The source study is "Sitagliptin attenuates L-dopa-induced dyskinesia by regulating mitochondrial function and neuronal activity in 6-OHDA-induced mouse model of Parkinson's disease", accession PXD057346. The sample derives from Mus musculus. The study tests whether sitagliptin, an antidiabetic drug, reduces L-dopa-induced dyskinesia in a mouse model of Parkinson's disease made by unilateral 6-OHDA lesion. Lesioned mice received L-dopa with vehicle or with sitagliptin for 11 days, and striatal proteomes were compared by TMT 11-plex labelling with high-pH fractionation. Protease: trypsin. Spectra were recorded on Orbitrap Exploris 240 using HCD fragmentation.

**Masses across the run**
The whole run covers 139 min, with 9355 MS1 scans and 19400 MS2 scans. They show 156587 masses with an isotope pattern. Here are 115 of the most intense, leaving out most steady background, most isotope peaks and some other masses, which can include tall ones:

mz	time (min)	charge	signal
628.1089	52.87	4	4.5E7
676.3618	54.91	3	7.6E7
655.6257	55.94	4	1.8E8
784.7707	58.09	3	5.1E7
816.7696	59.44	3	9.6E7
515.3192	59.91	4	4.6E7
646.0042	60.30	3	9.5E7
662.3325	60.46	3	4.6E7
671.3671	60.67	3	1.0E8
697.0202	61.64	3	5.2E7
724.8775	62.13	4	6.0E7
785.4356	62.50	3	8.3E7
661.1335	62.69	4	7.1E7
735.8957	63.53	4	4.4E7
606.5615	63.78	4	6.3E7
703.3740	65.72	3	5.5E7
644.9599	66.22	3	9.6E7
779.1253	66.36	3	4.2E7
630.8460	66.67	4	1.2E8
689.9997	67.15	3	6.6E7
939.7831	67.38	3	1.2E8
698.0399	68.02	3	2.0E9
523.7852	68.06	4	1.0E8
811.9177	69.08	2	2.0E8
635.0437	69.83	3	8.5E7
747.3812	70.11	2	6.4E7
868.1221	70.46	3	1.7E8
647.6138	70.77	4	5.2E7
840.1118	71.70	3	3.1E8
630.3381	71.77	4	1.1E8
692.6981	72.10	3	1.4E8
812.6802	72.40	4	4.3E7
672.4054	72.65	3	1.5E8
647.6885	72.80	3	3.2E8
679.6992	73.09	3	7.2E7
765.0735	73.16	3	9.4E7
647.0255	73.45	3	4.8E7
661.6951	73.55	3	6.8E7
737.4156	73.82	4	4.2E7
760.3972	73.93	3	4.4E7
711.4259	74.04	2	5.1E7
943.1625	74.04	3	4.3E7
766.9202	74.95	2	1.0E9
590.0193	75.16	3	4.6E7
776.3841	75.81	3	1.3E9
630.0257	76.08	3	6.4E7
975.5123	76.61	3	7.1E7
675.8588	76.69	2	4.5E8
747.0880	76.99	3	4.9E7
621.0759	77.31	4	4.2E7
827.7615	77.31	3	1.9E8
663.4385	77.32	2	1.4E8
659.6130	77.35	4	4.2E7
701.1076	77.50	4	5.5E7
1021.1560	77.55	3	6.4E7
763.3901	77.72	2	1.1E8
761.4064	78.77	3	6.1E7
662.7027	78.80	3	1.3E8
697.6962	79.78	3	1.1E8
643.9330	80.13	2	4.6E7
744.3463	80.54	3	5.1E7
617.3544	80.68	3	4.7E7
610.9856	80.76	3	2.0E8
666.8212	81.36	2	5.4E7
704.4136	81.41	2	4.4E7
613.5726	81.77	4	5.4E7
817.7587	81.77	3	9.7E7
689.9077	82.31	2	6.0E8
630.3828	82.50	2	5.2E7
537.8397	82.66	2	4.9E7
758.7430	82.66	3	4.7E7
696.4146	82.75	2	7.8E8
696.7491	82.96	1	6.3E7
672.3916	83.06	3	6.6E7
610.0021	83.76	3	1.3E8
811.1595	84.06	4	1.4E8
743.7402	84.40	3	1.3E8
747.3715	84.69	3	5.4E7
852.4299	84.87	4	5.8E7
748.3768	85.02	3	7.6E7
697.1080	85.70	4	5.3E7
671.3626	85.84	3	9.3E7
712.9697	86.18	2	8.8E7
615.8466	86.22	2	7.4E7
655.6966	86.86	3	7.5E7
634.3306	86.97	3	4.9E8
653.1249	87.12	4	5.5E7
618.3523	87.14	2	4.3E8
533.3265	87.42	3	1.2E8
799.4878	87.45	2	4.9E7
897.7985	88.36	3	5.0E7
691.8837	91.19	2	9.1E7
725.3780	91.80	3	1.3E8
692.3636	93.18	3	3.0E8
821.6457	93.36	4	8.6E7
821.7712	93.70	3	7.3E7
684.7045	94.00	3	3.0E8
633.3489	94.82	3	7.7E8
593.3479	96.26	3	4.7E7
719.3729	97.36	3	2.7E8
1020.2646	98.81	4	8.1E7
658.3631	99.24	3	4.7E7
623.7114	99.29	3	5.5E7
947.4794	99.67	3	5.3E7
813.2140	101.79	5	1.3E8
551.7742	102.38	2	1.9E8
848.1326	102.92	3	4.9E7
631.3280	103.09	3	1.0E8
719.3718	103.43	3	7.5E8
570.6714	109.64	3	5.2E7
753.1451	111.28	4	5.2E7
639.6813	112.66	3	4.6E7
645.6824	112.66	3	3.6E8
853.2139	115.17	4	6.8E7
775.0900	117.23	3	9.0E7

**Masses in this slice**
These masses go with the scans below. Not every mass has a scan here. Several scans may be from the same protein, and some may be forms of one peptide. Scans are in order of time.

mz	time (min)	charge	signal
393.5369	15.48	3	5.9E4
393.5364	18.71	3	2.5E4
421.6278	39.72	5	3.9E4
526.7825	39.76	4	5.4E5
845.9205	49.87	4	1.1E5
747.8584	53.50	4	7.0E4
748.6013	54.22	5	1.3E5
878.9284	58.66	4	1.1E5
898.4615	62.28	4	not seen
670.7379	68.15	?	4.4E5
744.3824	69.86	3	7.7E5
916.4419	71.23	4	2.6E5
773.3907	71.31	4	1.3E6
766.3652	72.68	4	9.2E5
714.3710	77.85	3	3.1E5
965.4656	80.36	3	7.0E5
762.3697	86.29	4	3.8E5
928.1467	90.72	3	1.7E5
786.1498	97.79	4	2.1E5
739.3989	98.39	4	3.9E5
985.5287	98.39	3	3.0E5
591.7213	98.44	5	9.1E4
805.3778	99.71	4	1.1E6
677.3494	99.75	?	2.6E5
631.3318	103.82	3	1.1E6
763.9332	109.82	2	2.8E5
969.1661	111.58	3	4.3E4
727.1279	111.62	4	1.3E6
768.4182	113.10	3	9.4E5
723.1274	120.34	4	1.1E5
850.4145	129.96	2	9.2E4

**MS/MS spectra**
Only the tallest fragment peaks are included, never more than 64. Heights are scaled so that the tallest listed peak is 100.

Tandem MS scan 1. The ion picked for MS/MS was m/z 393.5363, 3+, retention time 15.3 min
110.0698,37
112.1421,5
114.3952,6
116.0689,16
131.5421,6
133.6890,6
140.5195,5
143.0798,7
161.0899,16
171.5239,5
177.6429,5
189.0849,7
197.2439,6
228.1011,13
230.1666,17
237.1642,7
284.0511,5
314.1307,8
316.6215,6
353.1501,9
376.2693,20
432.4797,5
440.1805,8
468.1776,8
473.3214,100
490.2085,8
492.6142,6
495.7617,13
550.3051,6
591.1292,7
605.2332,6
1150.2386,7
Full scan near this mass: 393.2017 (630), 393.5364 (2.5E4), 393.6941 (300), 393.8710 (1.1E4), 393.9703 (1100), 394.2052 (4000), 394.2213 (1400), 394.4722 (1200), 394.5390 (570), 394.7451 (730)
Match: [Acetyl]-MC[Carbamidomethyl]TALSPK[TMT6plex] (confidence 0.90)
Ion assignments:
- y1, 376.2693
- y2, 473.3214
- y2(2+), 237.1642

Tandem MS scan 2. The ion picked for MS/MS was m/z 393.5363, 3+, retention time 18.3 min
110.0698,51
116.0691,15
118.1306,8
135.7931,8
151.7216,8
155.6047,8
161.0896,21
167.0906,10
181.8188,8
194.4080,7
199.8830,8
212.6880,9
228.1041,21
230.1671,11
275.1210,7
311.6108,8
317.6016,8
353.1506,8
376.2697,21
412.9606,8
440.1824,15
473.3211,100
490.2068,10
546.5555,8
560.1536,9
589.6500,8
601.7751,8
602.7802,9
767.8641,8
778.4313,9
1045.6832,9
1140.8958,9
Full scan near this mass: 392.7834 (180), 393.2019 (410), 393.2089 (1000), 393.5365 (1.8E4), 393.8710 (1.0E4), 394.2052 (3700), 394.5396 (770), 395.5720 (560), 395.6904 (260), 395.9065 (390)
Match: [Acetyl]-MC[Carbamidomethyl]TALSPK[TMT6plex] (confidence 0.90)
Ion assignments:
- y1, 376.2697
- y2, 473.3211

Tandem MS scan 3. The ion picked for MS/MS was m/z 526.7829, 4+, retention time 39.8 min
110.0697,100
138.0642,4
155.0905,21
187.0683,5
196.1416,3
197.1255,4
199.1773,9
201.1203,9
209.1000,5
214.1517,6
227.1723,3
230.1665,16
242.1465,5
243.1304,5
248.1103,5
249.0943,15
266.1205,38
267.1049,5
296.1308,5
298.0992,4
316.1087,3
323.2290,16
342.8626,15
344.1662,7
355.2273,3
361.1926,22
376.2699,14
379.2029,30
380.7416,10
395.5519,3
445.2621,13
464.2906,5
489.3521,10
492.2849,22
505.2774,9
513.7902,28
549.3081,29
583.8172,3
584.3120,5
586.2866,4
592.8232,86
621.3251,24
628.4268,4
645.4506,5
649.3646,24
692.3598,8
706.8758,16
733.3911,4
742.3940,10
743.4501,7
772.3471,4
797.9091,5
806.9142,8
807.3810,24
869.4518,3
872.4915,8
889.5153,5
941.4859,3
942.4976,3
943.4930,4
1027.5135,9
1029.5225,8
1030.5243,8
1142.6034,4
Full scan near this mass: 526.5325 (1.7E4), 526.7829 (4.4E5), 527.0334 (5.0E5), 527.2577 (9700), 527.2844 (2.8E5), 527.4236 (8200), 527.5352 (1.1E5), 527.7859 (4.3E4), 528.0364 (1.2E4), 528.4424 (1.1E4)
Match: HQLLEADISAHEDRLK[TMT6plex] (confidence 0.99)
Ion assignments:
- y1, 376.2699
- y2, 489.3521
- y3, 645.4506
- y3(2+), 323.2290
- y4(2+), 380.7416
- y5, 889.5153
- y5(2+), 445.2621
- y6(2+), 513.7902
- y6(3+), 342.8626
- y7(2+), 549.3081
- y8(2+), 592.8232
- y8(3+), 395.5519
- y9(2+), 649.3646
- y10(2+), 706.8758
- y11(2+), 742.3940
- y12(2+), 806.9142
- b2, 266.1205
- b3, 379.2029
- b4, 492.2849
- b5, 621.3251
- b6, 692.3598
- b7, 807.3810
- y3-NH3, 628.4268
- y4-NH3, 743.4501
- y5-NH3, 872.4915
- y6-NH3(2+), 505.2774
- y8-H2O(2+), 583.8172
- y8-NH3(2+), 584.3120
- y11-H2O(2+), 733.3911
- y12-H2O(2+), 797.9091
- b2-H2O, 248.1103
- b2-NH3, 249.0943
- b3-H2O, 361.1926
- a4, 464.2906
- int(AD), 187.0683
- int(LL-CO), 199.1773
- int(IS), 201.1203
- int(AH), 209.1000
- int(QL-CO), 214.1517
- int(LL), 227.1723
- int(QL), 242.1465
- int(LE), 243.1304
- int(HE), 267.1049
- int(SAH), 296.1308
- int(EAD-H2O), 298.0992
- int(EAD), 316.1087
- int(QLL), 355.2273
- imm. H, 110.0697
- whole tag, 230.1665

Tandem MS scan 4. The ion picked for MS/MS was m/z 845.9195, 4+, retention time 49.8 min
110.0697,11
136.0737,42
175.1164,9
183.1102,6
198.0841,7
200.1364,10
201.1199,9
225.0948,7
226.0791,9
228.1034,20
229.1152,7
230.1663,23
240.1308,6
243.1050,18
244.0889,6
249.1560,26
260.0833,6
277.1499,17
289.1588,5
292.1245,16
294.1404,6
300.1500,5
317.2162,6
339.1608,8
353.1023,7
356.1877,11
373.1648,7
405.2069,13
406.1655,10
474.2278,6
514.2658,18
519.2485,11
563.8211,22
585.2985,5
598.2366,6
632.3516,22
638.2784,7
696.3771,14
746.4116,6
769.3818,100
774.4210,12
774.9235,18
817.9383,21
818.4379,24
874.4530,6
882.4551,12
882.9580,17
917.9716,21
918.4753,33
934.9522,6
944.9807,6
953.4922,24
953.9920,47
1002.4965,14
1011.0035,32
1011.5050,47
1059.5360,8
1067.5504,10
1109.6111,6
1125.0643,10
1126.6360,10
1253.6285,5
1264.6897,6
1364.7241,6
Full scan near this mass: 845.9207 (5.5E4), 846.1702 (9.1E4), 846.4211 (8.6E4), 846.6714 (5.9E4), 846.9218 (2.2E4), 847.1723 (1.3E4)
Match: IYQNIQDGSLDLDAAESGVQHK[TMT6plex]PSAPQGGR (confidence 0.99)
Ion assignments:
- y1, 175.1164
- y3, 289.1588
- y5, 514.2658
- y6, 585.2985
- y8, 769.3818
- y9, 1126.6360
- y9(2+), 563.8211
- y10(2+), 632.3516
- y11(2+), 696.3771
- y13(2+), 774.4210
- y14(2+), 817.9383
- y15(2+), 882.4551
- y16(2+), 917.9716
- y17(2+), 953.4922
- y18(2+), 1011.0035
- y19(2+), 1067.5504
- y20(2+), 1125.0643
- y23(2+), 1253.6285
- b2, 277.1499
- b3, 405.2069
- b4, 519.2485
- y9-NH3, 1109.6111
- y17-NH3(2+), 944.9807
- y18-NH3(2+), 1002.4965
- a2, 249.1560
- int(SL-H2O), 183.1102
- int(SL), 201.1199
- int(LD), 229.1152
- int(QN), 243.1050
- int(QD), 244.0889
- int(DGS), 260.0833
- int(YQ), 292.1245
- int(LDA), 300.1500
- int(QNI), 356.1877
- int(DGSL), 373.1648
- int(YQN), 406.1655
- imm. H, 110.0697
- imm. Y, 136.0737
- whole tag, 230.1663
- y13(2+) isotope, 774.9235
- y14(2+) isotope, 818.4379
- y15(2+) isotope, 882.9580
- y16(2+) isotope, 918.4753
- y17(2+) isotope, 953.9920
- y18(2+) isotope, 1011.5050

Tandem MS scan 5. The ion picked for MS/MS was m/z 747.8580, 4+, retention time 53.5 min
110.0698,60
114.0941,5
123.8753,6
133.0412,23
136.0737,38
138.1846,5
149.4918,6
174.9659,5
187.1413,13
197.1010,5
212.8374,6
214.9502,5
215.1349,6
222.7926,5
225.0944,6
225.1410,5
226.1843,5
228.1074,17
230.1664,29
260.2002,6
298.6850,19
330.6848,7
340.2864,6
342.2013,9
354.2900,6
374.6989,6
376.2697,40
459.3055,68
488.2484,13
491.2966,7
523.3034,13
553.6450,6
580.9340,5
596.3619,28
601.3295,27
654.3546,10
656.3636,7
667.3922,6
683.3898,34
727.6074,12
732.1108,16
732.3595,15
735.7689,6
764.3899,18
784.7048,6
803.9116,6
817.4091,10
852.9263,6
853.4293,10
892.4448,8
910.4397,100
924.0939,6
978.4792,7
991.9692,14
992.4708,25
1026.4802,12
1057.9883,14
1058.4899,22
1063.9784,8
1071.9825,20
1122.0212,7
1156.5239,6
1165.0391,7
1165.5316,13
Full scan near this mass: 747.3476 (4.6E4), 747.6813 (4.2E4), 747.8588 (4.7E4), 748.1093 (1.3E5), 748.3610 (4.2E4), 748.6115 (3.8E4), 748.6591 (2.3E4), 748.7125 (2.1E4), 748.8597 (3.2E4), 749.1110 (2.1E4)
Match: [TMT6plex]-EELYQNLTREQADYC[Carbamidomethyl]VSHM[Oxidation]K[TMT6plex] (confidence 0.99)
Ion assignments:
- y1, 376.2697
- y2, 523.3034
- y3(2+), 330.6848
- b2, 488.2484
- b3, 601.3295
- b4, 764.3899
- b5, 892.4448
- b11(2+), 817.4091
- b12(2+), 852.9263
- b13(2+), 910.4397
- b14(2+), 991.9692
- b15(2+), 1071.9825
- b17(2+), 1165.0391
- y2-CH4SO, 459.3055
- y3-CH4SO, 596.3619
- y3-CH4SO(2+), 298.6850
- y4-CH4SO, 683.3898
- b17-NH3(2+), 1156.5239
- int(LT-CO), 187.1413
- int(SH-CO), 197.1010
- int(LT), 215.1349
- int(SH), 225.0944
- imm. H, 110.0698
- imm. C(cam), 133.0412
- imm. Y, 136.0737
- whole tag, 230.1664
- b12(2+) isotope, 853.4293
- b14(2+) isotope, 992.4708
- b17(2+) isotope, 1165.5316

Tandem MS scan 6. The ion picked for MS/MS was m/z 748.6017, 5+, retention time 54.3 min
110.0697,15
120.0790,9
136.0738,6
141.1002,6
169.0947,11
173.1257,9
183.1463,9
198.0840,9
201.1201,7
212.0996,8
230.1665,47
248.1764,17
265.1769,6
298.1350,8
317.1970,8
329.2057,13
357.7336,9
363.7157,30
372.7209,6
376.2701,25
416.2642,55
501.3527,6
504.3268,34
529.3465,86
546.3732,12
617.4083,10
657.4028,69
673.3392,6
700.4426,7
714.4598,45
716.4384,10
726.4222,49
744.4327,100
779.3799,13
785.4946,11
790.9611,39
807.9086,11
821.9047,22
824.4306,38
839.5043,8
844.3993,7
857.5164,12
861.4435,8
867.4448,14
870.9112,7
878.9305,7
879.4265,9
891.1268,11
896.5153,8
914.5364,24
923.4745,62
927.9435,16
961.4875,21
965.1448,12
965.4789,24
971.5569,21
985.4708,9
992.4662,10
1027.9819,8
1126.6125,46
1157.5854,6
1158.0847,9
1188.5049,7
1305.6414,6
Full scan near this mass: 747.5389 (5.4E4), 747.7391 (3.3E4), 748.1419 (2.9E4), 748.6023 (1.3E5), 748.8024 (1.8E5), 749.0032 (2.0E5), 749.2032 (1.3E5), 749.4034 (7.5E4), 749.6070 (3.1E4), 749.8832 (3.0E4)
Match: [TMT6plex]-SVLQSINPAEPHREC[Carbamidomethyl]PNPK[TMT6plex]PDEAPLQK[TMT6plex] (confidence 0.99)
Ion assignments:
- y1, 376.2701
- y2, 504.3268
- y3, 617.4083
- y4, 714.4598
- y4(2+), 357.7336
- y5, 785.4946
- y6, 914.5364
- y8, 1126.6125
- y10(2+), 790.9611
- y12(2+), 896.5153
- y17(3+), 824.4306
- y18(3+), 867.4448
- y19(3+), 891.1268
- y20(3+), 923.4745
- y21(3+), 961.4875
- b1, 317.1970
- b2, 416.2642
- b3, 529.3465
- b4, 657.4028
- b5, 744.4327
- b6, 857.5164
- b7, 971.5569
- b5-H2O, 726.4222
- b6-H2O, 839.5043
- b15-H2O(2+), 965.4789
- a3, 501.3527
- a5, 716.4384
- int(PA-CO), 141.1002
- int(PA), 169.0947
- int(SI-CO), 173.1257
- int(SI), 201.1201
- int(NP), 212.0996
- int(PAE), 298.1350
- imm. H, 110.0697
- whole tag, 230.1665

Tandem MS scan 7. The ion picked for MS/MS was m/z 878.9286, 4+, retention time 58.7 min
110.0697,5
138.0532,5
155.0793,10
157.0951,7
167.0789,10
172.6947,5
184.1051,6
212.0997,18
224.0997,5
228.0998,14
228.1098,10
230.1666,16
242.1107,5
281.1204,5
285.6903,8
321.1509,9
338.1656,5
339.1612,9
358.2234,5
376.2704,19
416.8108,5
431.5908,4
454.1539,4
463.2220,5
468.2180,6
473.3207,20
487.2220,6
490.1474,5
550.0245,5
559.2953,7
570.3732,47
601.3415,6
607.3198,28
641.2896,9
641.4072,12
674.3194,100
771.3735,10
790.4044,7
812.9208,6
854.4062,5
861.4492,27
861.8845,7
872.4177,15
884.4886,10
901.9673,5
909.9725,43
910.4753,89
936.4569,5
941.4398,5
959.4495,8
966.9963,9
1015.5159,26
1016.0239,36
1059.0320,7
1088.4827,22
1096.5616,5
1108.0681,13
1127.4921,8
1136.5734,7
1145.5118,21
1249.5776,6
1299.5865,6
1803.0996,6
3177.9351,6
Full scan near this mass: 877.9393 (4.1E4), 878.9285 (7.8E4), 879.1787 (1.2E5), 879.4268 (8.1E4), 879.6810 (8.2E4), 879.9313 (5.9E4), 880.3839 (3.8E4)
Match: [TMT6plex]-QNSDPTSEGPGPSPNPPSWVRPDNEAPPK[TMT6plex] (confidence 0.99)
Ion assignments:
- y1, 376.2704
- y2, 473.3207
- y3, 570.3732
- y3(2+), 285.6903
- y4, 641.4072
- y6, 884.4886
- y8, 1096.5616
- y12(2+), 812.9208
- y13(2+), 861.4492
- y14(2+), 909.9725
- y15(2+), 966.9963
- y16(2+), 1015.5159
- y17(2+), 1059.0320
- b1, 358.2234
- b3, 559.2953
- b4, 674.3194
- b5, 771.3735
- b6, 872.4177
- b7, 959.4495
- b8, 1088.4827
- b9, 1145.5118
- b11, 1299.5865
- b6-H2O, 854.4062
- b7-H2O, 941.4398
- b9-H2O, 1127.4921
- int(GP), 155.0793
- int(PN-CO), 184.1051
- int(PN), 212.0997
- int(GPS-H2O), 224.0997
- int(GPS), 242.1107
- int(PGPS), 339.1612
- int(PPSW), 468.2180
- whole tag, 230.1666
- y14(2+) isotope, 910.4753
- y16(2+) isotope, 1016.0239

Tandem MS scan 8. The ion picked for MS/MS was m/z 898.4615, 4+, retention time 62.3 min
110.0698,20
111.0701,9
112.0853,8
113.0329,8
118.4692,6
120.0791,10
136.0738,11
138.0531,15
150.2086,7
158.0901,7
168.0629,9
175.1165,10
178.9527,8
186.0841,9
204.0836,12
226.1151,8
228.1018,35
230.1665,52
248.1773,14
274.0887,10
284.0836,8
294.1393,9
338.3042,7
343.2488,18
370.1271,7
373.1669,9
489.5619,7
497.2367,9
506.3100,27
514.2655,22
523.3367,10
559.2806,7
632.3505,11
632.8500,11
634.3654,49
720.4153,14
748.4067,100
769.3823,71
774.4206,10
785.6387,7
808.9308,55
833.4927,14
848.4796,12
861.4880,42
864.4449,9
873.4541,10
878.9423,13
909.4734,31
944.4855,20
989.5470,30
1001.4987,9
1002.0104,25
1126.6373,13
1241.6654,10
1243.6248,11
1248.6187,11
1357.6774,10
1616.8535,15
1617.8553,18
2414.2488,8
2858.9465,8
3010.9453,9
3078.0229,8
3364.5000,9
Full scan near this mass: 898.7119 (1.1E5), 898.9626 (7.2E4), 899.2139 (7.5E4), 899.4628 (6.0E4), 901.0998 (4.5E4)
Match: [TMT6plex]-IYQNIQDGSLDLNAAES[Dehydrated]GVQHK[TMT6plex]PSAPQGGR (confidence 0.90)
Ion assignments:
- y1, 175.1165
- y5, 514.2655
- y8, 769.3823
- y9, 1126.6373
- y10(2+), 632.3505
- y13(2+), 774.4206
- y14, 1616.8535
- y14(2+), 808.9308
- y15(2+), 873.4541
- y17(2+), 944.4855
- y18(2+), 1001.4987
- b1, 343.2488
- b2, 506.3100
- b3, 634.3654
- b4, 748.4067
- b5, 861.4880
- b6, 989.5470
- b9, 1248.6187
- y1-NH3, 158.0901
- y5-NH3, 497.2367
- y15-H2O(2+), 864.4449
- a4, 720.4153
- a5, 833.4927
- int(NA), 186.0841
- int(PQ), 226.1151
- int(DGSL), 373.1669
- imm. H, 110.0698
- imm. R-NH3, 112.0853
- imm. Y, 136.0738
- whole tag, 230.1665
- y10(2+) isotope, 632.8500
- y14 isotope, 1617.8553

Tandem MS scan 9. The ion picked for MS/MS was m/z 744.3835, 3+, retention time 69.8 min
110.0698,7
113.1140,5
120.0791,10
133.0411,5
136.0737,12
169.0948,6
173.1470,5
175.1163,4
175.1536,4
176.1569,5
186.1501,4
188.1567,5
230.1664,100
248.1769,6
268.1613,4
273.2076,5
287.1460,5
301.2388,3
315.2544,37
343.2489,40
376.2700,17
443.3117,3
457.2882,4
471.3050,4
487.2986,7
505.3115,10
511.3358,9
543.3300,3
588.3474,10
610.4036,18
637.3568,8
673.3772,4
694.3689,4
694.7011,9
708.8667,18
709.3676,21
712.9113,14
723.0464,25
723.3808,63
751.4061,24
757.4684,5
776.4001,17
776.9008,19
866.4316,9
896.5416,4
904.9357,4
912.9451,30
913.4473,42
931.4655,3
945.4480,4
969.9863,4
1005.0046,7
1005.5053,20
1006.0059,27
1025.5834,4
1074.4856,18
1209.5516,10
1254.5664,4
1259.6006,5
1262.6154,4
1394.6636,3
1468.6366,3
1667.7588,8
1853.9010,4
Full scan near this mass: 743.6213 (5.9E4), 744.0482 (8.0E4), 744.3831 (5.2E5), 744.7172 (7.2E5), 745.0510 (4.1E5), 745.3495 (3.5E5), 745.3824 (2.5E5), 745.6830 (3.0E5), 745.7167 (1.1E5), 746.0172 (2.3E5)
Match: [TMT6plex]-LPAVFREC[Carbamidomethyl]VDYM[Oxidation]EK[TMT6plex] (confidence 0.99)
Ion assignments:
- y1, 376.2700
- y2, 505.3115
- b1, 343.2489
- b3, 511.3358
- b4, 610.4036
- b5, 757.4684
- b6(2+), 457.2882
- b10(2+), 708.8667
- y2-H2O, 487.2986
- y3-CH4SO, 588.3474
- y4-CH4SO, 751.4061
- y5-CH4SO, 866.4316
- y8-CH4SO, 1254.5664
- b6-NH3, 896.5416
- b7-NH3, 1025.5834
- a1, 315.2544
- precursor-CH4SO(3+), 723.0464
- int(PAV), 268.1613
- imm. F, 120.0791
- imm. C(cam), 133.0411
- imm. Y, 136.0737
- whole tag, 230.1664
- b10(2+) isotope, 709.3676
- precursor-CH4SO(3+) isotope, 723.3808

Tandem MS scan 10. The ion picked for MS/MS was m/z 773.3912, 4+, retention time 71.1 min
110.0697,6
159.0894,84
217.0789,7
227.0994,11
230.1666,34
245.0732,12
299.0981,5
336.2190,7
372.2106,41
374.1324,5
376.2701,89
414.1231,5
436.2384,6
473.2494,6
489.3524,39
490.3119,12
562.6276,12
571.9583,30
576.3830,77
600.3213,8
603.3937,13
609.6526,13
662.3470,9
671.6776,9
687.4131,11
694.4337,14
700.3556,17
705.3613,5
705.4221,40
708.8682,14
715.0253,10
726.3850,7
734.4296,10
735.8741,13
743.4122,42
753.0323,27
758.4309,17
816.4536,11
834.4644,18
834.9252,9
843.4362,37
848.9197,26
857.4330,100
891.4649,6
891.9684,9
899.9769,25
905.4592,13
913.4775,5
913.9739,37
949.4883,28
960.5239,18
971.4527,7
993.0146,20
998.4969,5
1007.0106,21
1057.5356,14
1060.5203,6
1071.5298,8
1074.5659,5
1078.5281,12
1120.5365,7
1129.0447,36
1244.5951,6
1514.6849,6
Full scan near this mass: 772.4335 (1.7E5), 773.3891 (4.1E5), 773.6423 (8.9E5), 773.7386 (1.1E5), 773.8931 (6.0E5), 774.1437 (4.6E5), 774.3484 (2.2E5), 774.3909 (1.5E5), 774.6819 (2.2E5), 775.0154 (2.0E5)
Match: [TMT6plex]-RLEDQFQNRAPELWEDEESLK[TMT6plex] (confidence 0.99)
Ion assignments:
- y1, 376.2701
- y2, 489.3524
- y3, 576.3830
- y4, 705.4221
- y5, 834.4644
- y6, 949.4883
- y7, 1078.5281
- b4, 743.4122
- b4(2+), 372.2106
- b5(2+), 436.2384
- b9(2+), 708.8682
- b12(2+), 857.4330
- b12(3+), 571.9583
- b13(2+), 913.9739
- b13(3+), 609.6526
- b14(2+), 1007.0106
- b14(3+), 671.6776
- b15(2+), 1071.5298
- b16(2+), 1129.0447
- b16(3+), 753.0323
- y4-H2O, 687.4131
- y5-H2O, 816.4536
- y7-H2O, 1060.5203
- b4-NH3, 726.3850
- b9-NH3(2+), 700.3556
- b10-NH3(2+), 735.8741
- b12-NH3(2+), 848.9197
- b13-NH3(2+), 905.4592
- b14-NH3(2+), 998.4969
- b16-NH3(2+), 1120.5365
- int(ES), 217.0789
- int(PE), 227.0994
- int(ED), 245.0732
- imm. W, 159.0894
- whole tag, 230.1666

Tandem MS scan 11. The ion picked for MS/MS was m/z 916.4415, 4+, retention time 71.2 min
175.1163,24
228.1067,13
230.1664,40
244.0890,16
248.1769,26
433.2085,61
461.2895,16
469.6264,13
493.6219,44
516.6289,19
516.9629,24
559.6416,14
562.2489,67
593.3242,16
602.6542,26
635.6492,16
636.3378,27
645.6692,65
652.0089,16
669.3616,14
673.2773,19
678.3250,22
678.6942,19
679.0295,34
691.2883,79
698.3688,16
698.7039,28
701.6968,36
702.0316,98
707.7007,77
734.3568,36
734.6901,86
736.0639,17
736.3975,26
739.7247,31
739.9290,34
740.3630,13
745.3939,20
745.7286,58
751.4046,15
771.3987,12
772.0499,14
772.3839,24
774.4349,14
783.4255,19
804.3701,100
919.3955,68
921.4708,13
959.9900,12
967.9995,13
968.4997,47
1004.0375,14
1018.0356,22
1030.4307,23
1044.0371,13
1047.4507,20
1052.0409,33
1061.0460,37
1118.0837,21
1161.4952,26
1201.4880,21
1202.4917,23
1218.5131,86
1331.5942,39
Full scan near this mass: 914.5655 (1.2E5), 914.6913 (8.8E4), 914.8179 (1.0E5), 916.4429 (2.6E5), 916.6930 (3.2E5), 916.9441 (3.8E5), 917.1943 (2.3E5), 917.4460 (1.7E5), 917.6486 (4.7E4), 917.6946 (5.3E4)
Match: [TMT6plex]-SGYTLVRK[TMT6plex]DS[Phospho]EEEVSLLGNQDIEEGNSR (confidence 0.90)
Ion assignments:
- y1, 175.1163
- y4, 433.2085
- y5, 562.2489
- y6, 691.2883
- y7, 804.3701
- y8, 919.3955
- y9, 1047.4507
- y10, 1161.4952
- y11, 1218.5131
- y12, 1331.5942
- b5, 751.4046
- b9(2+), 739.9290
- b9(3+), 493.6219
- b13(3+), 678.3250
- b15(3+), 740.3630
- y6-H2O, 673.2773
- y9-NH3, 1030.4307
- y11-NH3, 1201.4880
- b10-H3PO4(2+), 774.4349
- b13-H3PO4(2+), 967.9995
- b15-H3PO4(2+), 1061.0460
- whole tag, 230.1664
- y11-NH3 isotope, 1202.4917

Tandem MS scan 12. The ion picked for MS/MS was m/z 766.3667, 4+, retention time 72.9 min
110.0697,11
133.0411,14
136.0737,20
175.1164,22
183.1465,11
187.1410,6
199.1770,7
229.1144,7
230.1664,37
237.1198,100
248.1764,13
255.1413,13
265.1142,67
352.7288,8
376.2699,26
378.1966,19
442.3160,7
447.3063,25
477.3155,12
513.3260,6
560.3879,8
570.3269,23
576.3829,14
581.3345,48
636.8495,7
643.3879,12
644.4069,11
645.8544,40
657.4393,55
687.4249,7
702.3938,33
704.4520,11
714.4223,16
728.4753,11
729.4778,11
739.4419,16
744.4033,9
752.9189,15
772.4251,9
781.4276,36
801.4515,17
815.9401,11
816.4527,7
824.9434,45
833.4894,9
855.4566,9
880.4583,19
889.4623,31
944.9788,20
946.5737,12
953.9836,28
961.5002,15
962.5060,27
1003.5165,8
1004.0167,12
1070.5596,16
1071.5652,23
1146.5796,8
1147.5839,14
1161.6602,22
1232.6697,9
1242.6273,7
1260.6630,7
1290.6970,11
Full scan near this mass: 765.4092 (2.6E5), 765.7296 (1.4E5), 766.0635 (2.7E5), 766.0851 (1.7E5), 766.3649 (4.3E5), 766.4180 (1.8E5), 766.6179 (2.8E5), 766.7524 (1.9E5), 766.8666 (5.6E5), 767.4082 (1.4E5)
Match: TYLLDGSC[Carbamidomethyl]M[Oxidation]VEESGTLESQLEATK[TMT6plex]R (confidence 0.99)
Ion assignments:
- y1, 175.1164
- y4, 704.4520
- y4(2+), 352.7288
- y5, 833.4894
- y6, 946.5737
- y8, 1161.6602
- y8(2+), 581.3345
- y9, 1290.6970
- y9(2+), 645.8544
- y10(2+), 702.3938
- y11(2+), 752.9189
- y12(2+), 781.4276
- y13(2+), 824.9434
- y14(2+), 889.4623
- y15(2+), 953.9836
- y16(2+), 1003.5165
- b2, 265.1142
- b3, 378.1966
- y4-NH3, 687.4249
- y9-H2O(2+), 636.8495
- y11-NH3(2+), 744.4033
- y12-H2O(2+), 772.4251
- y13-H2O(2+), 815.9401
- y14-H2O(2+), 880.4583
- y15-H2O(2+), 944.9788
- a2, 237.1198
- int(LD), 229.1144
- imm. C(cam), 133.0411
- imm. Y, 136.0737
- whole tag, 230.1664
- y16(2+) isotope, 1004.0167

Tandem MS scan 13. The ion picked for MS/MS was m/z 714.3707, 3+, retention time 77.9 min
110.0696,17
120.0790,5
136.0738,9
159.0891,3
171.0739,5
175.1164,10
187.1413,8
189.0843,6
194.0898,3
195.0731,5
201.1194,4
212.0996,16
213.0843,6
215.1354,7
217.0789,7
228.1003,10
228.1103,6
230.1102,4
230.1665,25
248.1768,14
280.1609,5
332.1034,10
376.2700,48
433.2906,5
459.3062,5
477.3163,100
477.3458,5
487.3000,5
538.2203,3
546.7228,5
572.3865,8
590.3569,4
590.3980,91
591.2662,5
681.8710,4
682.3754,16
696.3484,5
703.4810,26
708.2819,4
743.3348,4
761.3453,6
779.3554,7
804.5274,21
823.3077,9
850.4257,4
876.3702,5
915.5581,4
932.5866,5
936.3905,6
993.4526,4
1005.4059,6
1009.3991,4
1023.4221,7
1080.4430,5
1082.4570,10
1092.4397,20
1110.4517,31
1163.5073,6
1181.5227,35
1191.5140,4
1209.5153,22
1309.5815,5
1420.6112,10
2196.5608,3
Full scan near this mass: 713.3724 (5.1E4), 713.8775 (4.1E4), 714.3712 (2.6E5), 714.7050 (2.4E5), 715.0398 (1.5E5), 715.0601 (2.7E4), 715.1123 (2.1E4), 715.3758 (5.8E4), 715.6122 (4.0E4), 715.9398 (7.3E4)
Match: TDDYGRDLSSVQTLLTK[TMT6plex] (confidence 0.99)
Ion assignments:
- y1, 376.2700
- y2, 477.3163
- y3, 590.3980
- y4, 703.4810
- y5, 804.5274
- y6, 932.5866
- b2, 217.0789
- b3, 332.1034
- b6, 708.2819
- b7, 823.3077
- b8, 936.3905
- b9, 1023.4221
- b10, 1110.4517
- b11, 1209.5153
- y2-H2O, 459.3062
- y3-H2O, 572.3865
- y6-NH3, 915.5581
- b9-H2O, 1005.4059
- b10-H2O, 1092.4397
- b10-H2O(2+), 546.7228
- b11-H2O, 1191.5140
- b13-H2O, 1420.6112
- a2, 189.0843
- a10, 1082.4570
- a11, 1181.5227
- int(TL-CO), 187.1413
- int(LS), 201.1194
- int(QT-H2O), 212.0996
- int(TL), 215.1354
- int(QT), 230.1102
- imm. Y, 136.0738
- whole tag, 230.1665

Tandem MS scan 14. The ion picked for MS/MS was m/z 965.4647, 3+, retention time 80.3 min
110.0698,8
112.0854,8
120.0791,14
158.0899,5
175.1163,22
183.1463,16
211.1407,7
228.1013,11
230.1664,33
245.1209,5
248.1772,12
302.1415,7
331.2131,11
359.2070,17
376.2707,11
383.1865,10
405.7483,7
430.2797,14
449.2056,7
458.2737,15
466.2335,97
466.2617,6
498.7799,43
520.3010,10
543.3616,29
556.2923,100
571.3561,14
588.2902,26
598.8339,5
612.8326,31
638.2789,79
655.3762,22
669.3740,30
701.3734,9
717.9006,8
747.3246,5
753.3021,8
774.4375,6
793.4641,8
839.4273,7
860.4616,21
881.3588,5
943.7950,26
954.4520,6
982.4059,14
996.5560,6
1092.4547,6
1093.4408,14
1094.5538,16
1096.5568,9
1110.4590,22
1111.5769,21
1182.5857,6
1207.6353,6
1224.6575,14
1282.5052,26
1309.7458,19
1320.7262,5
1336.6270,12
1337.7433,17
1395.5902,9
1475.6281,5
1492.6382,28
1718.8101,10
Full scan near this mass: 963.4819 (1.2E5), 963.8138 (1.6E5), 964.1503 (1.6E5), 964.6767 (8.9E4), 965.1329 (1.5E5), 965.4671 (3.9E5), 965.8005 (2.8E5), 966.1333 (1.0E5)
Match: [TMT6plex]-EVIM[Oxidation]RADDLLPLGDQTQDGDFGSR isolated at M+1 (confidence 0.99)
Ion assignments:
- y1, 175.1163
- y4, 466.2335
- y6, 638.2789
- y7, 753.3021
- y8, 881.3588
- y9, 982.4059
- y10, 1110.4590
- y12, 1282.5052
- y13, 1395.5902
- y14, 1492.6382
- y16, 1718.8101
- b1, 359.2070
- b2, 458.2737
- b3, 571.3561
- b8(2+), 588.2902
- b10(2+), 701.3734
- y1-NH3, 158.0899
- y2-NH3, 245.1209
- y3-NH3, 302.1415
- y4-NH3, 449.2056
- y10-H2O, 1092.4547
- y10-NH3, 1093.4408
- y14-NH3, 1475.6281
- b7-CH4SO, 996.5560
- b8-CH4SO, 1111.5769
- b9-CH4SO, 1224.6575
- b10-CH4SO, 1337.7433
- a1, 331.2131
- a2, 430.2797
- a3, 543.3616
- precursor-CH4SO(3+), 943.7950
- int(LP-CO), 183.1463
- int(LP), 211.1407
- int(PLGD), 383.1865
- imm. R-NH3, 112.0854
- imm. F, 120.0791
- whole tag, 230.1664

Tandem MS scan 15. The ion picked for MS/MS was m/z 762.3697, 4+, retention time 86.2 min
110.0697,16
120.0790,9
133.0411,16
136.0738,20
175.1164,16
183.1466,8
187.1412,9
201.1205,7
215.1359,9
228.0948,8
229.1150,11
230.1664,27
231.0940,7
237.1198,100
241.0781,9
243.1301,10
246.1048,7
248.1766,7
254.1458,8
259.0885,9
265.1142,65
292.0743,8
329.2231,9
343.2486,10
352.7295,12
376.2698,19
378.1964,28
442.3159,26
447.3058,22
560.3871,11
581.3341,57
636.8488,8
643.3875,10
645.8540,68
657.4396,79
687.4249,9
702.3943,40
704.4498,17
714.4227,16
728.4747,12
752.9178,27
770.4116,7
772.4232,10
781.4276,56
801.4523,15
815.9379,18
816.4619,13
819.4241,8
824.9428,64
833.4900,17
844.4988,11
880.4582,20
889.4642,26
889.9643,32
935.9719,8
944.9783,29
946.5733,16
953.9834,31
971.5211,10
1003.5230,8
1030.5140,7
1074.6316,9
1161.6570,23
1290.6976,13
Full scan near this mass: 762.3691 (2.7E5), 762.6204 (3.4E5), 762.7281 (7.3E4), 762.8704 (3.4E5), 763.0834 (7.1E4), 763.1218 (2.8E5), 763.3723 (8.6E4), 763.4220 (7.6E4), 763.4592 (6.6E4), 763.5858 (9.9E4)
Relative to scan 12, the neutral mass is about 15.99 Da lighter. Recurring here: that scan's y9(2+), y10(2+), y11(2+), y12(2+), y13(2+), y14(2+), y15(2+) and y16(2+).
Match: TYLLDGSC[Carbamidomethyl]MVEESGTLESQLEATK[TMT6plex]R (confidence 0.99)
Ion assignments:
- y1, 175.1164
- y4, 704.4498
- y4(2+), 352.7295
- y5, 833.4900
- y6, 946.5733
- y7, 1074.6316
- y8, 1161.6570
- y8(2+), 581.3341
- y9, 1290.6976
- y9(2+), 645.8540
- y10(2+), 702.3943
- y11(2+), 752.9178
- y12(2+), 781.4276
- y13(2+), 824.9428
- y14(2+), 889.4642
- y15(2+), 953.9834
- y16(2+), 1003.5230
- b2, 265.1142
- b3, 378.1964
- y4-NH3, 687.4249
- y5-NH3, 816.4619
- y9-H2O(2+), 636.8488
- y12-H2O(2+), 772.4232
- y13-H2O(2+), 815.9379
- y14-H2O(2+), 880.4582
- y15-H2O(2+), 944.9783
- a2, 237.1198
- int(TL-CO), 187.1412
- int(LD-CO), 201.1205
- int(TL), 215.1359
- int(SGT-H2O), 228.0948
- int(LD), 229.1150
- int(EE-CO), 231.0940
- int(EE-H2O), 241.0781
- int(LE), 243.1301
- int(SGT), 246.1048
- int(EE), 259.0885
- int(C[Carbamidomethyl]M), 292.0743
- imm. C(cam), 133.0411
- imm. Y, 136.0738
- whole tag, 230.1664
- y14(2+) isotope, 889.9643

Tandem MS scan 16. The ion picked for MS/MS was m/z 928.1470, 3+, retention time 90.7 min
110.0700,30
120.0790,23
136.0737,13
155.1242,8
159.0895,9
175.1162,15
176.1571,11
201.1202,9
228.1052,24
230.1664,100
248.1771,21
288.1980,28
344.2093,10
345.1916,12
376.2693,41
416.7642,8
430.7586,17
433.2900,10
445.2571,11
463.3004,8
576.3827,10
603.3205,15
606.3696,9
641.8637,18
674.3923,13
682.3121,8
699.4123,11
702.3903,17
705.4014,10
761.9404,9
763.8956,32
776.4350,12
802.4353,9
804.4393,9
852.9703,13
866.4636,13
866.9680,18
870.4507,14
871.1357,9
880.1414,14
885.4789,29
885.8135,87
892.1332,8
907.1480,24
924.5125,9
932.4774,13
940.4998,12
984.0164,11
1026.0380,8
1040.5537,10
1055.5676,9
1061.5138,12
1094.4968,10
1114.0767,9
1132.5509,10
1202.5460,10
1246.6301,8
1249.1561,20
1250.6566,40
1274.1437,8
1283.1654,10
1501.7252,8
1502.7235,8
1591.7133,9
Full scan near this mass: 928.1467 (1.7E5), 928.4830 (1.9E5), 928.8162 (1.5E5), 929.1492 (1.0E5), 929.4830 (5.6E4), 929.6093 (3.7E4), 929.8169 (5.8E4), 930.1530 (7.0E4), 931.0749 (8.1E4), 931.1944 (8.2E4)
Match: [TMT6plex]-NTTGVTEEALK[TMT6plex]EFSM[Oxidation]M[Oxidation]FK[TMT6plex] (confidence 0.99)
Ion assignments:
- y1, 376.2693
- b1, 344.2093
- b2, 445.2571
- b4, 603.3205
- b5, 702.3903
- b7, 932.4774
- b8, 1061.5138
- b9, 1132.5509
- b12(2+), 866.4636
- y3-CH4SO, 606.3696
- a5, 674.3923
- imm. F, 120.0790
- whole tag, 230.1664
- b12(2+) isotope, 866.9680

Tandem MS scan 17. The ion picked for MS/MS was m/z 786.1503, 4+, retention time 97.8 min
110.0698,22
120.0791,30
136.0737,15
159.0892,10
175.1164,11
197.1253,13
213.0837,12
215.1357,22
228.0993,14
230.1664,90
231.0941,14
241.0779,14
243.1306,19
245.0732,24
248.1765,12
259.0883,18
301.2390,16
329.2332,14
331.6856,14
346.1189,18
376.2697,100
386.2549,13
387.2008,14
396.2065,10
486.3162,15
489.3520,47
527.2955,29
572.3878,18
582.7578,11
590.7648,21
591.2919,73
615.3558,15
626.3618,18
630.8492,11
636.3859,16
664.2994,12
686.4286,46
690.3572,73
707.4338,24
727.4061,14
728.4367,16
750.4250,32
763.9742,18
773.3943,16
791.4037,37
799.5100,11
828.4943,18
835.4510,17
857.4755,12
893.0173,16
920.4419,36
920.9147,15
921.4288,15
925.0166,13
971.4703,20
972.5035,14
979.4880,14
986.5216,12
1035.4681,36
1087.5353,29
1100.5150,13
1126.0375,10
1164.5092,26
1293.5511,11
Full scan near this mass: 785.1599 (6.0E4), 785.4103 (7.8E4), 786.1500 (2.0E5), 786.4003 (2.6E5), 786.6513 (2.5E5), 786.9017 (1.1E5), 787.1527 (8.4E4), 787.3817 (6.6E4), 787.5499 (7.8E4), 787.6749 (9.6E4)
Match: [TMT6plex]-VM[Oxidation]DVTEDEEEEIK[TMT6plex]QEINM[Oxidation]LK[TMT6plex] (confidence 0.99)
Ion assignments:
- y1, 376.2697
- y2, 489.3520
- y3, 636.3859
- y4, 750.4250
- y11(2+), 925.0166
- b1, 329.2332
- b3, 591.2919
- b4, 690.3572
- b5, 791.4037
- b6, 920.4419
- b7, 1035.4681
- b8, 1164.5092
- b9, 1293.5511
- y3-CH4SO, 572.3878
- y4-CH4SO, 686.4286
- y5-CH4SO, 799.5100
- y11-CH4SO(2+), 893.0173
- b3-CH4SO, 527.2955
- b4-CH4SO, 626.3618
- b5-CH4SO, 727.4061
- b5-H2O, 773.3943
- b7-CH4SO, 971.4703
- b8-CH4SO, 1100.5150
- a1, 301.2390
- int(TED), 346.1189
- int(K[TMT6plex]QE), 615.3558
- int(EIK[TMT6plex]Q), 728.4367
- whole tag, 230.1664

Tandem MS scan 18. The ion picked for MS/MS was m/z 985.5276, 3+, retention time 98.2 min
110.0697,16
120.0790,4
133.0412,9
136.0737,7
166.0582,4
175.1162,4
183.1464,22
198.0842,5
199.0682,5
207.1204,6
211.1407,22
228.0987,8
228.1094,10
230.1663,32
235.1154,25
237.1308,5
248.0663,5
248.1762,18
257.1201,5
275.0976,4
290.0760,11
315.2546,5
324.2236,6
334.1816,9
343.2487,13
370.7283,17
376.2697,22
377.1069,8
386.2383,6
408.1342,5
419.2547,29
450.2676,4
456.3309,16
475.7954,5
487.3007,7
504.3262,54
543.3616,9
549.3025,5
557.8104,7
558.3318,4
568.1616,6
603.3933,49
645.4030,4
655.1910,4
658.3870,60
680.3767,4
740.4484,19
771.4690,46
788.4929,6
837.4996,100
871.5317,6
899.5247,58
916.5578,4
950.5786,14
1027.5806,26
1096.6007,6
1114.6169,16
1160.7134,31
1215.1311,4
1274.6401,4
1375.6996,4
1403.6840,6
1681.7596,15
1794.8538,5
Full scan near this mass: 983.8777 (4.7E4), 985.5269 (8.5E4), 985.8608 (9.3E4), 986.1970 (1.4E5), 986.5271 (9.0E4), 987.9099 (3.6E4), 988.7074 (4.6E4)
Match: [TMT6plex]-IISDLQQSC[Carbamidomethyl]EYDIPILPHVQK[TMT6plex] (confidence 0.99)
Ion assignments:
- y1, 376.2697
- y2, 504.3262
- y3, 603.3933
- y4, 740.4484
- y4(2+), 370.7283
- y5, 837.4996
- y5(2+), 419.2547
- y6, 950.5786
- y6(2+), 475.7954
- y8, 1160.7134
- b1, 343.2487
- b2, 456.3309
- b3, 543.3616
- b4, 658.3870
- b5, 771.4690
- b6, 899.5247
- b7, 1027.5806
- b8, 1114.6169
- b9, 1274.6401
- b10, 1403.6840
- b12, 1681.7596
- b13, 1794.8538
- y2-NH3, 487.3007
- b8-H2O, 1096.6007
- a1, 315.2546
- a6, 871.5317
- int(IP-CO), 183.1464
- int(PH-CO), 207.1204
- int(IP), 211.1407
- int(PH), 235.1154
- int(HV), 237.1308
- int(SC[Carbamidomethyl]), 248.0663
- int(QQ), 257.1201
- int(C[Carbamidomethyl]E), 290.0760
- int(IPI), 324.2236
- int(PHV), 334.1816
- int(SC[Carbamidomethyl]E), 377.1069
- int(EYD), 408.1342
- int(PILPH), 558.3318
- int(C[Carbamidomethyl]EYD), 568.1616
- imm. H, 110.0697
- imm. C(cam), 133.0412
- imm. Y, 136.0737
- whole tag, 230.1663

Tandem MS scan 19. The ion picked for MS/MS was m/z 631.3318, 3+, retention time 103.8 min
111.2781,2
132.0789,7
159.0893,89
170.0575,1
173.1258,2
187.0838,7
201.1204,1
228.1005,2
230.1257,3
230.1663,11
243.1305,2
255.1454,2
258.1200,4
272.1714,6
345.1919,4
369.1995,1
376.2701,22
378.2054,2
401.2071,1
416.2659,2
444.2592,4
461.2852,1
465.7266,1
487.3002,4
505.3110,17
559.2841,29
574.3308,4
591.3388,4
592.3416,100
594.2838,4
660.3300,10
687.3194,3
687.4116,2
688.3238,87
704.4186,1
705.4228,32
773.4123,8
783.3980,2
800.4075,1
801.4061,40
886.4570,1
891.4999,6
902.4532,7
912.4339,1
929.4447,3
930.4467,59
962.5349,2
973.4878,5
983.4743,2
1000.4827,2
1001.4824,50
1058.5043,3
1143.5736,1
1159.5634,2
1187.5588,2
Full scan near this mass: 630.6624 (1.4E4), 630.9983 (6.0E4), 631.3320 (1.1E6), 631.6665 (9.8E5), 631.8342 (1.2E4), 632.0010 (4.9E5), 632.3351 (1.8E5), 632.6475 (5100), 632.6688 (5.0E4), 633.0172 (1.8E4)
Match: [TMT6plex]-DVDEIEAWISEK[TMT6plex] (confidence 0.99)
Ion assignments:
- y1, 376.2701
- y2, 505.3110
- y3, 592.3416
- y4, 705.4228
- y5, 891.4999
- y6, 962.5349
- b1, 345.1919
- b2, 444.2592
- b3, 559.2841
- b4, 688.3238
- b5, 801.4061
- b6, 930.4467
- b7, 1001.4824
- b8, 1187.5588
- y2-H2O, 487.3002
- y3-H2O, 574.3308
- y4-H2O, 687.4116
- b5-H2O, 783.3980
- b6-H2O, 912.4339
- b7-H2O, 983.4743
- a2, 416.2659
- a4, 660.3300
- a5, 773.4123
- a6, 902.4532
- a7, 973.4878
- a8, 1159.5634
- int(IS-CO), 173.1258
- int(IS), 201.1204
- int(AW-CO), 230.1257
- int(EI), 243.1305
- int(AW), 258.1200
- imm. W, 159.0893
- whole tag, 230.1663

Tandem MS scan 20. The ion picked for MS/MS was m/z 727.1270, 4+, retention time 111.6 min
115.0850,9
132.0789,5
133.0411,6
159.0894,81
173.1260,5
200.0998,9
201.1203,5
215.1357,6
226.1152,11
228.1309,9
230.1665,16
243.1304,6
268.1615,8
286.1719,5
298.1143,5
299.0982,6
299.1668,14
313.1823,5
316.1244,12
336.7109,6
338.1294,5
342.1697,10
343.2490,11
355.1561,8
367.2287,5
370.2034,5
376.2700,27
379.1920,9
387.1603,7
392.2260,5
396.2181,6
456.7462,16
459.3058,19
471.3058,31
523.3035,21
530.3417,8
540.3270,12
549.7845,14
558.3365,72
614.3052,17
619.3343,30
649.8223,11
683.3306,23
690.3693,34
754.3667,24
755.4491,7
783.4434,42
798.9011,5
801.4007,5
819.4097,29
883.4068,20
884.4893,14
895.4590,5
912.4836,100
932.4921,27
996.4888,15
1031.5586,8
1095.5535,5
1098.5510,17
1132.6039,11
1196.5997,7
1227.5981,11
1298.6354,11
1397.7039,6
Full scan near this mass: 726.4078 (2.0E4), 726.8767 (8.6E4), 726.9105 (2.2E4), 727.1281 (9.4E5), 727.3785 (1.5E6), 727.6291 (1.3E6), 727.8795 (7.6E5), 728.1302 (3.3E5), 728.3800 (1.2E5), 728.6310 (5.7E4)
Match: [TMT6plex]-IQSPQEWEAVQALTVLEAC[Carbamidomethyl]M[Oxidation]K[TMT6plex] (confidence 0.99)
Ion assignments:
- y1, 376.2700
- y2, 523.3035
- y3, 683.3306
- y3(2+), 342.1697
- y4, 754.3667
- y5, 883.4068
- y6, 996.4888
- y7, 1095.5535
- y8, 1196.5997
- b1, 343.2490
- b2, 471.3058
- b3, 558.3365
- b5, 783.4434
- b6, 912.4836
- b7, 1098.5510
- b8, 1227.5981
- b9, 1298.6354
- b10, 1397.7039
- y2-CH4SO, 459.3058
- y3-CH4SO, 619.3343
- y4-CH4SO, 690.3693
- y5-CH4SO, 819.4097
- y6-CH4SO, 932.4921
- y7-CH4SO, 1031.5586
- y8-CH4SO, 1132.6039
- b3-H2O, 540.3270
- b6-NH3, 895.4590
- a3, 530.3417
- a5, 755.4491
- a6, 884.4893
- int(TV-CO), 173.1260
- int(QA), 200.0998
- int(TV), 201.1203
- int(LT), 215.1357
- int(PQ), 226.1152
- int(VQ), 228.1309
- int(LE), 243.1304
- int(ALT-H2O), 268.1615
- int(ALT), 286.1719
- int(EW-H2O), 298.1143
- int(AVQ), 299.1668
- int(QAL), 313.1823
- int(EW), 316.1244
- int(PQE), 355.1561
- int(AVQA), 370.2034
- int(WEA), 387.1603
- imm. C(cam), 133.0411
- imm. W, 159.0894
- whole tag, 230.1665

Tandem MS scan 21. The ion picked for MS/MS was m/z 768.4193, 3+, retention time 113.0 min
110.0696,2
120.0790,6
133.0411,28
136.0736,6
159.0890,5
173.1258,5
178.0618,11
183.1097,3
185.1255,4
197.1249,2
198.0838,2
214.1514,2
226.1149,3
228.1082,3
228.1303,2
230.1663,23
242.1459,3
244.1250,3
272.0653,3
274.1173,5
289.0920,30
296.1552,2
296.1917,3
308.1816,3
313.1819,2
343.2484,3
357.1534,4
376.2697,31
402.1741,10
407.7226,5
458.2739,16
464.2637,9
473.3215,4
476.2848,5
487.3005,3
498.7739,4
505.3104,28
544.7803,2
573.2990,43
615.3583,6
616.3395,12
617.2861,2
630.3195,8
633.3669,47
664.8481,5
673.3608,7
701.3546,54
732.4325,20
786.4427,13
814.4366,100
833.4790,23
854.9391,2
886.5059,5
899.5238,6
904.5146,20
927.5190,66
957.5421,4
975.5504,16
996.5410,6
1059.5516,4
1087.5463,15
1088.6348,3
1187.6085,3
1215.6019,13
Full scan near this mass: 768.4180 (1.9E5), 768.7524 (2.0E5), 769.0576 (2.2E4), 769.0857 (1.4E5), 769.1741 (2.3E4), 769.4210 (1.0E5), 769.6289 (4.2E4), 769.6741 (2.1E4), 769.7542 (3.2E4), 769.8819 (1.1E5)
Match: [TMT6plex]-LDN[Deamidated]GALLC[Carbamidomethyl]QLAATVQEK[TMT6plex] (confidence 0.99)
Ion assignments:
- y1, 376.2697
- y2, 505.3104
- y3, 633.3669
- y4, 732.4325
- y5, 833.4790
- y6, 904.5146
- y7, 975.5504
- y8, 1088.6348
- b1, 343.2484
- b2, 458.2739
- b3, 573.2990
- b4, 630.3195
- b5, 701.3546
- b6, 814.4366
- b7, 927.5190
- b8, 1087.5463
- b9, 1215.6019
- y2-H2O, 487.3005
- y3-H2O, 615.3583
- y3-NH3, 616.3395
- y3-H2O(2+), 308.1816
- y6-H2O, 886.5059
- y7-H2O, 957.5421
- a5, 673.3608
- a6, 786.4427
- a7, 899.5238
- a8, 1059.5516
- a9, 1187.6085
- int(AL), 185.1255
- int(QL-CO), 214.1514
- int(AAT-H2O), 226.1149
- int(VQ), 228.1303
- int(QL), 242.1459
- int(AAT), 244.1250
- int(LC[Carbamidomethyl]), 274.1173
- int(C[Carbamidomethyl]Q), 289.0920
- int(QLA), 313.1819
- int(LC[Carbamidomethyl]Q), 402.1741
- imm. C(cam), 133.0411
- whole tag, 230.1663

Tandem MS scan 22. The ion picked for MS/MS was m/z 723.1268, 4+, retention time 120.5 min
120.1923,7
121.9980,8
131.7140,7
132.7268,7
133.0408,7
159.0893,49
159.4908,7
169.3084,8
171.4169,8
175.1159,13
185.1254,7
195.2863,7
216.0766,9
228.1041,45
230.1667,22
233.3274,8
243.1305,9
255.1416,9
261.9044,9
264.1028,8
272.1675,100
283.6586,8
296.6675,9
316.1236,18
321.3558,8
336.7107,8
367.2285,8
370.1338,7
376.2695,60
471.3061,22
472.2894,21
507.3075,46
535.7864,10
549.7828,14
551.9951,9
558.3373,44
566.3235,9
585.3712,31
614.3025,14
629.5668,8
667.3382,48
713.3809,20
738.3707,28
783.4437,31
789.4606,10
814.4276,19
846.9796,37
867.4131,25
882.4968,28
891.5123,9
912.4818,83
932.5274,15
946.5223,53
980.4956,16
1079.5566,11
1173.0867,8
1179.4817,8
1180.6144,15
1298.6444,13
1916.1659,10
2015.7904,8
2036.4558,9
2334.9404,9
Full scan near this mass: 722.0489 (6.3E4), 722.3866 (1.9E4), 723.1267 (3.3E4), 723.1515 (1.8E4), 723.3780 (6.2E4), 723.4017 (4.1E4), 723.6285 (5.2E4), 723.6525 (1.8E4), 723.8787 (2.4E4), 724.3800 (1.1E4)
Relative to scan 20, this peptide measures about 16.00 Da lighter. Shared peaks include that scan's b2, b3, b5, b6, b9 and y1. Moved by the same mass: that scan's y2 to 507.3075, y3 to 667.3382, y4 to 738.3707, y5 to 867.4131, y6 to 980.4956.
Match: [TMT6plex]-IQSPQEWEAVQALTVLEAC[Carbamidomethyl]MK[TMT6plex] (confidence 0.99)
Ion assignments:
- y1, 376.2695
- y2, 507.3075
- y3, 667.3382
- y4, 738.3707
- y5, 867.4131
- y6, 980.4956
- y7, 1079.5566
- y8, 1180.6144
- b2, 471.3061
- b3, 558.3373
- b5, 783.4437
- b6, 912.4818
- b9, 1298.6444
- imm. C(cam), 133.0408
- imm. W, 159.0893
- whole tag, 230.1667

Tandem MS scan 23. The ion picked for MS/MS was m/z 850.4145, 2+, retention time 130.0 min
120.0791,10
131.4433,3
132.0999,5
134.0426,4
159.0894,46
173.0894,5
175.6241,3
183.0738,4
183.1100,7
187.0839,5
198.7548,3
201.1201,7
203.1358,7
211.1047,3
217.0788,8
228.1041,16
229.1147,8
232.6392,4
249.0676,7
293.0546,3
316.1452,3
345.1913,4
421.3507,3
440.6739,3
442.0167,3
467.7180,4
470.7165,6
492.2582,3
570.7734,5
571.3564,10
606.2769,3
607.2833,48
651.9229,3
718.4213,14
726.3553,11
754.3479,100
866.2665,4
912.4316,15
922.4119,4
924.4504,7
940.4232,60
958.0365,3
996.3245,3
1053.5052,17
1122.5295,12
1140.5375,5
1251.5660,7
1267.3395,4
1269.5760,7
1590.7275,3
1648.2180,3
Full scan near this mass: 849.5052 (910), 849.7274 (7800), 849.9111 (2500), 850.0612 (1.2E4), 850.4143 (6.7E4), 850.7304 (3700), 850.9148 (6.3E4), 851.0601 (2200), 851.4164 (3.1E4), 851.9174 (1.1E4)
Match: [TMT6plex]-DFDFWLSEVEAL (confidence 0.99)
Ion assignments:
- y1, 132.0999
- y2, 203.1358
- b1, 345.1913
- b2, 492.2582
- b3, 607.2833
- b4, 754.3479
- b5, 940.4232
- b6, 1053.5052
- b7, 1140.5375
- b8, 1269.5760
- b5-H2O, 922.4119
- b7-H2O, 1122.5295
- b8-H2O, 1251.5660
- a4, 726.3553
- a5, 912.4316
- int(LS-H2O), 183.1100
- int(LS), 201.1201
- int(EV-H2O), 211.1047
- int(SE), 217.0788
- int(EV), 229.1147
- int(SEV), 316.1452
- imm. F, 120.0791
- imm. W, 159.0894

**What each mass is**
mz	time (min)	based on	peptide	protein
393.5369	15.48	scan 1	[Acetyl]-MC[Carbamidomethyl]TALSPK[TMT6plex]	Gas2
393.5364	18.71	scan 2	[Acetyl]-MC[Carbamidomethyl]TALSPK[TMT6plex]	Gas2
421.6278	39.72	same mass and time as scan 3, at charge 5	HQLLEADISAHEDRLK[TMT6plex]	Sptan1
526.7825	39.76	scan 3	HQLLEADISAHEDRLK[TMT6plex]	Sptan1
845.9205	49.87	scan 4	IYQNIQDGSLDLDAAESGVQHK[TMT6plex]PSAPQGGR	Rab14 (or a close relative)
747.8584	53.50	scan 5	[TMT6plex]-EELYQNLTREQADYC[Carbamidomethyl]VSHM[Oxidation]K[TMT6plex]	Sptan1
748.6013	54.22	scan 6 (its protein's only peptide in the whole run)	[TMT6plex]-SVLQSINPAEPHREC[Carbamidomethyl]PNPK[TMT6plex]PDEAPLQK[TMT6plex]	Sema7a (rests on one peptide)
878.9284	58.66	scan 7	[TMT6plex]-QNSDPTSEGPGPSPNPPSWVRPDNEAPPK[TMT6plex]	Mink1
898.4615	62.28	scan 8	[TMT6plex]-IYQNIQDGSLDLNAAES[Dehydrated]GVQHK[TMT6plex]PSAPQGGR	Rab14
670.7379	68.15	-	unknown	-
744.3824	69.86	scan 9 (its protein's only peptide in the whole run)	[TMT6plex]-LPAVFREC[Carbamidomethyl]VDYM[Oxidation]EK[TMT6plex]	Ralbp1 (rests on one peptide)
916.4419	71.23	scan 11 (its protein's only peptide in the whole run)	[TMT6plex]-SGYTLVRK[TMT6plex]DS[Phospho]EEEVSLLGNQDIEEGNSR	Atp6v0a2 (rests on one peptide)
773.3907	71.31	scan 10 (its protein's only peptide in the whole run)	[TMT6plex]-RLEDQFQNRAPELWEDEESLK[TMT6plex]	Ptprn2 (rests on one peptide)
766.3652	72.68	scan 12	TYLLDGSC[Carbamidomethyl]M[Oxidation]VEESGTLESQLEATK[TMT6plex]R	Sptan1
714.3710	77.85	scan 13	TDDYGRDLSSVQTLLTK[TMT6plex]	Sptan1
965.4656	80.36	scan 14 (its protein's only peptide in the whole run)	[TMT6plex]-EVIM[Oxidation]RADDLLPLGDQTQDGDFGSR isolated at M+1	Sart1 (rests on one peptide)
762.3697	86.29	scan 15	TYLLDGSC[Carbamidomethyl]MVEESGTLESQLEATK[TMT6plex]R	Sptan1
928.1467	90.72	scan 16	[TMT6plex]-NTTGVTEEALK[TMT6plex]EFSM[Oxidation]M[Oxidation]FK[TMT6plex]	Sptan1
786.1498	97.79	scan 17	[TMT6plex]-VM[Oxidation]DVTEDEEEEIK[TMT6plex]QEINM[Oxidation]LK[TMT6plex]	Mink1
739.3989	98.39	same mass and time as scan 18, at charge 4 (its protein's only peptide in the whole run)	[TMT6plex]-IISDLQQSC[Carbamidomethyl]EYDIPILPHVQK[TMT6plex]	Ralgps2 (rests on one peptide)
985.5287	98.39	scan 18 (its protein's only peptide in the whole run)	[TMT6plex]-IISDLQQSC[Carbamidomethyl]EYDIPILPHVQK[TMT6plex]	Ralgps2 (rests on one peptide)
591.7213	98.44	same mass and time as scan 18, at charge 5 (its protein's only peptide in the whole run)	[TMT6plex]-IISDLQQSC[Carbamidomethyl]EYDIPILPHVQK[TMT6plex]	Ralgps2 (rests on one peptide)
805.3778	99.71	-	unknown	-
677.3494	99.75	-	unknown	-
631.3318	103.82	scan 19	[TMT6plex]-DVDEIEAWISEK[TMT6plex]	Sptan1
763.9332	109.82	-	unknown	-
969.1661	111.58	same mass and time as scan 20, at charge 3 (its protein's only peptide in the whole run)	[TMT6plex]-IQSPQEWEAVQALTVLEAC[Carbamidomethyl]M[Oxidation]K[TMT6plex]	Gga3 (rests on one peptide)
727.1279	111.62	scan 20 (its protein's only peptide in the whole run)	[TMT6plex]-IQSPQEWEAVQALTVLEAC[Carbamidomethyl]M[Oxidation]K[TMT6plex]	Gga3 (rests on one peptide)
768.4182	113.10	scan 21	[TMT6plex]-LDN[Deamidated]GALLC[Carbamidomethyl]QLAATVQEK[TMT6plex]	Gas2
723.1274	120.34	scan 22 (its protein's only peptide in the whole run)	[TMT6plex]-IQSPQEWEAVQALTVLEAC[Carbamidomethyl]MK[TMT6plex]	Gga3 (rests on one peptide)
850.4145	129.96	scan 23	[TMT6plex]-DFDFWLSEVEAL	Sptan1

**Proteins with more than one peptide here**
- Scans 1, 2 and 21: 2 peptides of Growth arrest-specific protein 2 (Gas2, P11862). These scans cover residues 2-9 and 62-78 of its 314 residues.
- Scans 3, 5, 12, 13, 15, 16, 19 and 23: 7 peptides of Spectrin alpha chain, non-erythrocytic 1 (Sptan1, P16546). These scans cover residues 1559-1570, 1669-1680, 1700-1715, 2001-2017, 2226-2250, 2316-2333 and 2427-2446 of its 2472 residues.
- Scans 4 and 8: 2 peptides of Ras-related protein Rab-14 (Rab14, Q91V41). These scans cover residues 172-201 of its 215 residues. 1 of the peptides could also come from a close relative.
- Scans 7 and 17: 2 peptides of Misshapen-like kinase 1 (Mink1, Q9JM52). These scans cover residues 55-74 and 642-670 of its 1308 residues.